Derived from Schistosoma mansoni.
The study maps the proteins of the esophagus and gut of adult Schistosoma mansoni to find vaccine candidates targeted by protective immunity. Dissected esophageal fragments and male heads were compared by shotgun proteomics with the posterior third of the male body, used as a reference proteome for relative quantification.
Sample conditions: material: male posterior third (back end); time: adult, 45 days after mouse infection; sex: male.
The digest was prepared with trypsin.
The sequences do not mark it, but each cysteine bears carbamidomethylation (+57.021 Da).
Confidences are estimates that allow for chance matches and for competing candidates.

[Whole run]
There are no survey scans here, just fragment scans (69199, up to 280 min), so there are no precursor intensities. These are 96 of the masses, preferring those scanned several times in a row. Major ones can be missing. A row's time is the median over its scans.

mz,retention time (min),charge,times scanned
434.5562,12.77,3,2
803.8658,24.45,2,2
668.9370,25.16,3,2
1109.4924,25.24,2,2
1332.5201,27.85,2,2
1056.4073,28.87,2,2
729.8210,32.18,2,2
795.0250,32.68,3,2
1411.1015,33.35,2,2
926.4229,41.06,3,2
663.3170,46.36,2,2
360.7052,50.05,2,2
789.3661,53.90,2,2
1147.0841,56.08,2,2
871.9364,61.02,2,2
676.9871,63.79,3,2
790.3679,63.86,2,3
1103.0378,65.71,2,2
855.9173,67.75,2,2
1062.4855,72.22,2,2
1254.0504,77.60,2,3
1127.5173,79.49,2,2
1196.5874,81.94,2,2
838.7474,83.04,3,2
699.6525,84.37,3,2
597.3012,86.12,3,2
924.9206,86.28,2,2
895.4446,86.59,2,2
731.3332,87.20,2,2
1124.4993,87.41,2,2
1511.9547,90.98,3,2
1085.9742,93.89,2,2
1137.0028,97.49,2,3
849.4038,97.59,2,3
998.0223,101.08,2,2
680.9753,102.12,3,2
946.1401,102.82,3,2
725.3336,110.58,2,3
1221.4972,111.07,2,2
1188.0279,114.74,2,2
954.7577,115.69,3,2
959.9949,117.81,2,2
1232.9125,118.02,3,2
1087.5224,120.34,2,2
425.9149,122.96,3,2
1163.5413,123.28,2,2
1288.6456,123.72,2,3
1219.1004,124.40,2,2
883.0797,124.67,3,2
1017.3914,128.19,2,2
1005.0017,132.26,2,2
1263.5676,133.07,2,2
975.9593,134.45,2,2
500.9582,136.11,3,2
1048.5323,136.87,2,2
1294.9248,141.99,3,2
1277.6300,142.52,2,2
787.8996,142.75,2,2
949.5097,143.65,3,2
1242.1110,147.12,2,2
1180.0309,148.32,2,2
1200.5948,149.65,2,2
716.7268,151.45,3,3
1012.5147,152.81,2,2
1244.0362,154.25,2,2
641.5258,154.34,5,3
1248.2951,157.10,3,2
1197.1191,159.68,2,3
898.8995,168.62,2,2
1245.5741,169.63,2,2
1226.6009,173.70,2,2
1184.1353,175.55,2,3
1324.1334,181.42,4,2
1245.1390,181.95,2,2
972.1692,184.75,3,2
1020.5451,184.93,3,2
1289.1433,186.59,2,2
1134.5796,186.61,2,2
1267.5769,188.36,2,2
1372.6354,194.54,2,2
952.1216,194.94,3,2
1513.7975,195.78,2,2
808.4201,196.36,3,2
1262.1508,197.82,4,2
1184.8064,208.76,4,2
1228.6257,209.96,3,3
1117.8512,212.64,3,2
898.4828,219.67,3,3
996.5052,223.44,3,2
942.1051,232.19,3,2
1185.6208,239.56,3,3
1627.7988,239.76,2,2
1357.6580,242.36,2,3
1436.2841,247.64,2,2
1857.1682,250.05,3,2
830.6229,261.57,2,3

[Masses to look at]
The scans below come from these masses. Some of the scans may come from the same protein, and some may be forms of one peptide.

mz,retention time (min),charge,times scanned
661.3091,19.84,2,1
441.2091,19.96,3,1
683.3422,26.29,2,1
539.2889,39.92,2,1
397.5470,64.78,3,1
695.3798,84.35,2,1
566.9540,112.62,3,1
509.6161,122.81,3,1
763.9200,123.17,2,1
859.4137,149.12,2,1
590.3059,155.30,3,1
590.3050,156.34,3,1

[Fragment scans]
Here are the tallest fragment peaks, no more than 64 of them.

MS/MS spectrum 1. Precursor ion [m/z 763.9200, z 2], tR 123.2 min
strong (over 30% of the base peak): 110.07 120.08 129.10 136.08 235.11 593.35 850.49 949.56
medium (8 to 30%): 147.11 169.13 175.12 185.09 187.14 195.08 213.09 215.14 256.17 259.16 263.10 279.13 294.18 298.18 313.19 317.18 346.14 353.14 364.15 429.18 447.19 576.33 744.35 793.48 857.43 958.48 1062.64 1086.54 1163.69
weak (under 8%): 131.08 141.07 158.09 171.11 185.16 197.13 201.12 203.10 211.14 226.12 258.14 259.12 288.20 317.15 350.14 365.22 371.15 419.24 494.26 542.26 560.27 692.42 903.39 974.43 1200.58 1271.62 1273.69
Peak annotations: y1 +R at 175.12, y2 +I at 288.20, y5 +PHA at 593.35, y6 +V at 692.42, y8 +GT at 850.49, y9 +V at 949.56, y10 +L at 1062.64, y11 +T at 1163.69, b2 +DF at 263.10, b3 +T at 364.15, y1-NH3 at 158.09, y5-NH3 at 576.33, b3-H2O at 346.14, b4-H2O at 447.19, b5-H2O at 560.27, a2 at 235.11, VP-CO internal at 169.13, TT-H2O internal at 185.09, TL-CO internal at 187.14, VP internal at 197.13, TV internal at 201.12, TT internal at 203.10, TL internal at 215.14, VGT internal at 258.14, TVP internal at 298.18, PHAI internal at 419.24, imm. H at 110.07, imm. F at 120.08
Interpretation: DFTTLVGTVPHAIR
Match confidence: almost certain, 99%
Other contenders: nothing close
Looks chimeric with: GVVANQTLGYFMAR, 2+, precursor 763.89. Ions: b3 at 256.17, y6 at 744.35, y7 at 857.43, y8 at 958.48, y9 at 1086.54, y10 at 1200.58, y11 at 1271.62

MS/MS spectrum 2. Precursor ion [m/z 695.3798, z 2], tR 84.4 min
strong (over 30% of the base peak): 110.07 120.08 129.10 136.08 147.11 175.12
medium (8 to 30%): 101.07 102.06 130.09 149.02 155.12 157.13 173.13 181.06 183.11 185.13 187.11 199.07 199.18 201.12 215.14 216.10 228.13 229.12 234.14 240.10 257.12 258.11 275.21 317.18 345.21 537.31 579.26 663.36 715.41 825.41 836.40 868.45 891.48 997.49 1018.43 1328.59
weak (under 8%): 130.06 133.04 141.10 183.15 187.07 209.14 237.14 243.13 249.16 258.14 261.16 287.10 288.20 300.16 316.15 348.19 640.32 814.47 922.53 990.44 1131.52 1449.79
Peak annotations: y1 +K at 147.11, y2 +S at 234.14, y6 at 663.36, y8 +DL at 891.48, b2 +AL at 185.13, y1-H2O at 129.10, y1-NH3 at 130.09, a2 at 157.13, imm. Q at 101.07
Interpretation: ALTNVDLSQTISK
Match confidence: highly likely, 90%
Other contenders: nothing close

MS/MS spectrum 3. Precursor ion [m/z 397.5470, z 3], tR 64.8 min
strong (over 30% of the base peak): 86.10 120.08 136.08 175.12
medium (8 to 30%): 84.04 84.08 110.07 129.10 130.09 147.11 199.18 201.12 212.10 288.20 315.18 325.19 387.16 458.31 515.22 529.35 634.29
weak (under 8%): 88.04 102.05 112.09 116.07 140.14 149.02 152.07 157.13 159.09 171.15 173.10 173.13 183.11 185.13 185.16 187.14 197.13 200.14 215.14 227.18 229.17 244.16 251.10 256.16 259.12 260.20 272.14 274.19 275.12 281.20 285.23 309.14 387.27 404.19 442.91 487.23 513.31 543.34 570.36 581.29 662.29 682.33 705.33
Peak annotations: y1 +R at 175.12, y2 +V at 274.19, y3 +L at 387.27, y4 +A at 458.31, y5 +A at 529.35, b2 +DR at 272.14, b3 +D at 387.16, b4 +Q at 515.22, b5 +F at 662.29, a1 at 88.04, a4 at 487.23, a5 at 634.29, AL-CO internal at 157.13, AL internal at 185.13, AAL internal at 256.16, imm. Q-NH3 at 84.04, imm. L/I at 86.10, imm. R-NH3 at 112.09, imm. F at 120.08
Interpretation: DRDQFAALVR
Match confidence: almost certain, 99%
Other contenders: nothing close

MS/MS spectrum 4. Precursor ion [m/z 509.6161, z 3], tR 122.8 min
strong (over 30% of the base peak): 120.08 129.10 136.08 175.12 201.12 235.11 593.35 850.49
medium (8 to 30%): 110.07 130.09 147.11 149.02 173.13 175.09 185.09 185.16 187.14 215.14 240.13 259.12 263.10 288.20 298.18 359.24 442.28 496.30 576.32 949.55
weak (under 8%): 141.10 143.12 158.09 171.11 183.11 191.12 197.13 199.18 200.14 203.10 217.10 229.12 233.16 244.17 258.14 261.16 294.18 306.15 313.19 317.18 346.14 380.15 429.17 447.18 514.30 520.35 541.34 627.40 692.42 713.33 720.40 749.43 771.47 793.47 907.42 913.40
The same neutral mass as scan 1, at another charge and at about the same time. Recurring here: that scan's b2, y1, y2, y5, y6, y8 and y9.
Peak annotations: y1 +R at 175.12, y2 +I at 288.20, y3 +A at 359.24, y4 +H at 496.30, y5 +P at 593.35, y6 +V at 692.42, y7 +T at 793.47, y8 +G at 850.49, y9 +V at 949.55, b2 +DF at 263.10, y1-NH3 at 158.09, y5-NH3 at 576.32, b3-H2O at 346.14, b4-H2O at 447.18, a2 at 235.11, TV-CO internal at 173.13, TV-H2O internal at 183.11, TT-H2O internal at 185.09, TL-CO internal at 187.14, VP internal at 197.13, TV internal at 201.12, TT internal at 203.10, TL internal at 215.14, VGT-H2O internal at 240.13, VGT internal at 258.14, TVP internal at 298.18, PHA internal at 306.15, imm. H at 110.07, imm. F at 120.08
Interpretation: DFTTLVGTVPHAIR
Match confidence: almost certain, 99%
Other contenders: nothing close

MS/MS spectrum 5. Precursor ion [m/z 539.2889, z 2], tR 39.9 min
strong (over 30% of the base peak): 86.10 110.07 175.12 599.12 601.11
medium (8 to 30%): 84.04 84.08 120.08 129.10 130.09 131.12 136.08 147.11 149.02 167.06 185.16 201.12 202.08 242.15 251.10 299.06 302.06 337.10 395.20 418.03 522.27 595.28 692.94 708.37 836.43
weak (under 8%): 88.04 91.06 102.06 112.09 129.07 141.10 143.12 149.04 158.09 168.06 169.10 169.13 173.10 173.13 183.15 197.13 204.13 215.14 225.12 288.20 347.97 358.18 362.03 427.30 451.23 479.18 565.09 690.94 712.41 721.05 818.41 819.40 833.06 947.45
Peak annotations: y1 +R at 175.12, y3 +GY at 395.20, y5 +AE at 595.28, y6 +I at 708.37, y7 +Q at 836.43, b2 +LQ at 242.15, y1-NH3 at 158.09, y7-H2O at 818.41, y7-NH3 at 819.40, y8-NH3 at 947.45, b2-NH3 at 225.12, imm. E-H2O at 84.04, imm. L/I at 86.10, imm. E at 102.06, imm. R-NH3 at 112.09, imm. Y at 136.08
Interpretation: LQQIAEGYR
Match confidence: almost certain, 99%
Other contenders: nothing close

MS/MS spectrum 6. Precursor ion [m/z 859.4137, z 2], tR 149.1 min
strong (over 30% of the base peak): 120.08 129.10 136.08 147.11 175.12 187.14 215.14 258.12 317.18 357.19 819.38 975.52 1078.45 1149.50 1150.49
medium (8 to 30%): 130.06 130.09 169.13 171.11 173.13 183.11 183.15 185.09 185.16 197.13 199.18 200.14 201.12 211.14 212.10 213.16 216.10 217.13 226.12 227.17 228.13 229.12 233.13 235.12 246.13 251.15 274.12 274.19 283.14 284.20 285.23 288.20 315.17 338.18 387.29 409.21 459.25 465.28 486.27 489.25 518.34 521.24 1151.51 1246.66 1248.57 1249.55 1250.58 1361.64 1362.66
Peak annotations: nothing assigned
Interpretation: unknown

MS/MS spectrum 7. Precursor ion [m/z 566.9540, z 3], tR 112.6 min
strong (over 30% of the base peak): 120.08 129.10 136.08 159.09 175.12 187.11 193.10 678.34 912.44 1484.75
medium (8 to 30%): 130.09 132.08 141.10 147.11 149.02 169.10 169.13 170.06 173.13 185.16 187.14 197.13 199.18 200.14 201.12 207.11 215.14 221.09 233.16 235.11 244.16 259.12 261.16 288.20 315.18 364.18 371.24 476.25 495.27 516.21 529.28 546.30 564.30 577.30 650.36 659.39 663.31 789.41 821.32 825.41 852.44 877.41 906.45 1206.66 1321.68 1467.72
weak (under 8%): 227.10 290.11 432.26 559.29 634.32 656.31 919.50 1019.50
Peak annotations: y1 +R at 175.12, y4 +SLG at 432.26, y5 +N at 546.30, y6 +L at 659.39, y8++ +EY at 476.25, y10 +RV at 1206.66, y11 +D at 1321.68, y12 +Y at 1484.75, b7 at 877.41, b12 at 1467.72, y5-NH3 at 529.28, a2 at 187.11, imm. Y at 136.08
Interpretation: DVYDRVEYLNSLGR
Match confidence: almost certain, 99%
Other contenders: nothing close

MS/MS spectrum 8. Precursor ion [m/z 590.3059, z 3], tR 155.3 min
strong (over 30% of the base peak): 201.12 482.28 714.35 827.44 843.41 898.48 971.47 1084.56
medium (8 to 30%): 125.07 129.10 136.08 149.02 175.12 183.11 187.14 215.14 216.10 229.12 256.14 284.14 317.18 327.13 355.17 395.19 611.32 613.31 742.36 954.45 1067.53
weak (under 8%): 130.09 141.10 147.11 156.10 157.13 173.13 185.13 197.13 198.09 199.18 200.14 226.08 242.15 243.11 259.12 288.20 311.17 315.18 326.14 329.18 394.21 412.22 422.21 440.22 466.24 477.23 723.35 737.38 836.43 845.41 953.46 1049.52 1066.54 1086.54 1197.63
Peak annotations: y1 +R at 175.12, y2 +L at 288.20, y4 +GH at 482.28, y5 +E at 611.32, y6 +M at 742.36, y7 +T at 843.41, y7++ at 422.21, y8 +Q at 971.47, y9 +L at 1084.56, y10 +I at 1197.63, y14++ at 827.44, b2 +DI at 229.12, y8-H2O at 953.46, y8-NH3 at 954.45, y8-H2O++ at 477.23, y9-H2O at 1066.54, y9-NH3 at 1067.53, a2 at 201.12, a3 at 329.18, TI-CO internal at 187.14, TI-H2O internal at 197.13, NT-H2O internal at 198.09, TI internal at 215.14, NT internal at 216.10, IQ internal at 242.15, QN internal at 243.11
Interpretation: DIQNTILQTMEGHLR
Match confidence: almost certain, 99%
Other contenders: nothing close

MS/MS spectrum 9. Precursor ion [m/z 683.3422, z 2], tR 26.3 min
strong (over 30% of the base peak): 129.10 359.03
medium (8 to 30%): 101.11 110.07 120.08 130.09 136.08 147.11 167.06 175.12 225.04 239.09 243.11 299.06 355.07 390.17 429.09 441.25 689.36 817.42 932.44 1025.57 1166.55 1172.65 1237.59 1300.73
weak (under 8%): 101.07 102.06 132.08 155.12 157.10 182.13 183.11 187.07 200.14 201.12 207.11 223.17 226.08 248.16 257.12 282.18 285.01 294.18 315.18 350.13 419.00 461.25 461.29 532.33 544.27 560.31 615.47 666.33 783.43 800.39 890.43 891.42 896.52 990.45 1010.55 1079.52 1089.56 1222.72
Peak annotations: y1 +R at 175.12, y4 +NTA at 461.25, y5 +V at 560.31, y6 +E at 689.36, y7 +Q at 817.42, y8 +D at 932.44, y9 +F at 1079.52, y10 +S at 1166.55, y11 +A at 1237.59, b2 +KA at 200.14, y7-NH3 at 800.39, b2-H2O at 182.13, b2-NH3 at 183.11, a1 at 101.11, SFD internal at 350.13, imm. Q at 101.07, imm. E at 102.06, imm. F at 120.08
Interpretation: KASFDQEVNTAR
Match confidence: almost certain, 99%
Other contenders: nothing close

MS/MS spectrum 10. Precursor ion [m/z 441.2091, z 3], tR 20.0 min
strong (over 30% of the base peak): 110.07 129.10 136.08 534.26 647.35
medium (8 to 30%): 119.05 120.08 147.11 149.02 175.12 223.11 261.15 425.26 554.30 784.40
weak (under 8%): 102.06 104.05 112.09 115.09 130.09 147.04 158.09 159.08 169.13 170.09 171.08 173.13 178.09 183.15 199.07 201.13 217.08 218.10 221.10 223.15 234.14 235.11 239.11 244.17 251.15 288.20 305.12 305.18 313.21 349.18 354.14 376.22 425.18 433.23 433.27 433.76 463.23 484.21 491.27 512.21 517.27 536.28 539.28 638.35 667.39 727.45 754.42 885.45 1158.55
Peak annotations: y1 +R at 175.12, y3 +SS at 349.18, y4 +N at 463.23, y5 +A at 534.26, y6 +I at 647.35, y7 +H at 784.40, y8 +T at 885.45, y11 +SAD at 1158.55, y1-NH3 at 158.09, a2 at 223.11, SA internal at 159.08, DT-H2O internal at 199.07, DT internal at 217.08, TH-H2O internal at 221.10, HI-CO internal at 223.15, TH internal at 239.11, HI internal at 251.15, DTH internal at 354.14, ADTH internal at 425.18, imm. H at 110.07, imm. R-NH3 at 112.09, imm. Y at 136.08
Interpretation: YSADTHIANSSR
Match confidence: almost certain, 99%
Other contenders: nothing close

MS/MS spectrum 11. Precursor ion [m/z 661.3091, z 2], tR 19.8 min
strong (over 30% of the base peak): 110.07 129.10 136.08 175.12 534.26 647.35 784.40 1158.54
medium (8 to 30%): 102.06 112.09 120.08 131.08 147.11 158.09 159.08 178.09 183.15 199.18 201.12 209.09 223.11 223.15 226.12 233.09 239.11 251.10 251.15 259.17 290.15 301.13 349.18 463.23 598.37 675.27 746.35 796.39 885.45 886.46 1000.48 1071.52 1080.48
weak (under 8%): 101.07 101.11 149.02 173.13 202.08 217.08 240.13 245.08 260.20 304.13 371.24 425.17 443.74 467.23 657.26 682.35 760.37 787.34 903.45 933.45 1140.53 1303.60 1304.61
The same neutral mass as scan 10, at another charge and at about the same time. Shared peaks include scan 10's y1, y3, y4, y5, y6, y7 and y8.
Peak annotations: y1 +R at 175.12, y3 +SS at 349.18, y4 +N at 463.23, y5 +A at 534.26, y6 +I at 647.35, y7 +H at 784.40, y8 +T at 885.45, y9 +D at 1000.48, y10 +A at 1071.52, b2 +YS at 251.10, b6 at 675.27, y1-NH3 at 158.09, y11-H2O at 1140.53, b2-H2O at 233.09, b3-H2O at 304.13, b6-H2O at 657.26, a2 at 223.11, SA-CO internal at 131.08, SA internal at 159.08, NS internal at 202.08, DT internal at 217.08, HI-CO internal at 223.15, TH internal at 239.11, HI internal at 251.15, ADTH internal at 425.17, imm. H at 110.07, imm. R-NH3 at 112.09, imm. Y at 136.08
Interpretation: YSADTHIANSSR
Match confidence: almost certain, 99%
Other contenders: nothing close

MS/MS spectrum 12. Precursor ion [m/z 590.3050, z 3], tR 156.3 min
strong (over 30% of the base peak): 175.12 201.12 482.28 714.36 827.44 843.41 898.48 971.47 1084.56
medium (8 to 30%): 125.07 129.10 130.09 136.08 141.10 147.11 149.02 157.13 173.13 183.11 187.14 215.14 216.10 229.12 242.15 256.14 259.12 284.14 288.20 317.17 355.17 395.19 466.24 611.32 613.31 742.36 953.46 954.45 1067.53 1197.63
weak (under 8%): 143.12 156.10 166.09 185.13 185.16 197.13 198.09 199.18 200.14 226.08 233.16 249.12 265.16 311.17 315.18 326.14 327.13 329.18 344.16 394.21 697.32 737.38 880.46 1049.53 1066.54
The same precursor as scan 8. The peaks in common include scan 8's y4, y5, y6, y7, y8, y9, y10 and y14++.
Peak annotations: y1 +R at 175.12, y2 +L at 288.20, y4 +GH at 482.28, y5 +E at 611.32, y6 +M at 742.36, y7 +T at 843.41, y8 +Q at 971.47, y9 +L at 1084.56, y10 +I at 1197.63, y14++ at 827.44, b2 +DI at 229.12, y8-H2O at 953.46, y8-NH3 at 954.45, y9-H2O at 1066.54, y9-NH3 at 1067.53, a2 at 201.12, a3 at 329.18, TI-CO internal at 187.14, TI-H2O internal at 197.13, NT-H2O internal at 198.09, TI internal at 215.14, NT internal at 216.10, IQ internal at 242.15, QNT-H2O internal at 326.14, QNT internal at 344.16
Interpretation: DIQNTILQTMEGHLR
Match confidence: almost certain, 99%
Other contenders: nothing close

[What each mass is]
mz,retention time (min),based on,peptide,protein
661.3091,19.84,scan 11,YSADTHIANSSR,Putative flotillin-2 (A0A3Q0KEA0)
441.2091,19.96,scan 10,YSADTHIANSSR,Putative flotillin-2 (A0A3Q0KEA0)
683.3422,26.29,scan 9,KASFDQEVNTAR,Putative flotillin-2 (A0A3Q0KEA0)
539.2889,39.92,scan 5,LQQIAEGYR,Putative flotillin-2 (A0A3Q0KEA0)
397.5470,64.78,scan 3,DRDQFAALVR,Putative flotillin-2 (A0A3Q0KEA0)
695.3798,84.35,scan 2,ALTNVDLSQTISK,Putative flotillin-2 (A0A3Q0KEA0)
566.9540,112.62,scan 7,DVYDRVEYLNSLGR,Putative flotillin-2 (A0A3Q0KEA0)
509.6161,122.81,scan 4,DFTTLVGTVPHAIR,Putative flotillin-2 (A0A3Q0KEA0)
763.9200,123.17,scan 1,DFTTLVGTVPHAIR,Putative flotillin-2 (A0A3Q0KEA0)
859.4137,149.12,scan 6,unknown,-
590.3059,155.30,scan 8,DIQNTILQTMEGHLR,Putative flotillin-2 (A0A3Q0KEA0)
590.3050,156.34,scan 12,DIQNTILQTMEGHLR,Putative flotillin-2 (A0A3Q0KEA0)

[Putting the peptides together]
- Scans 1, 2, 3, 4, 5, 7, 8, 9, 10, 11 and 12: 8 peptides of Putative flotillin-2 (A0A3Q0KEA0). These scans cover residues 98-112, 126-135, 156-169, 206-217, 223-234, 297-305 and 403-429 of its 441 residues.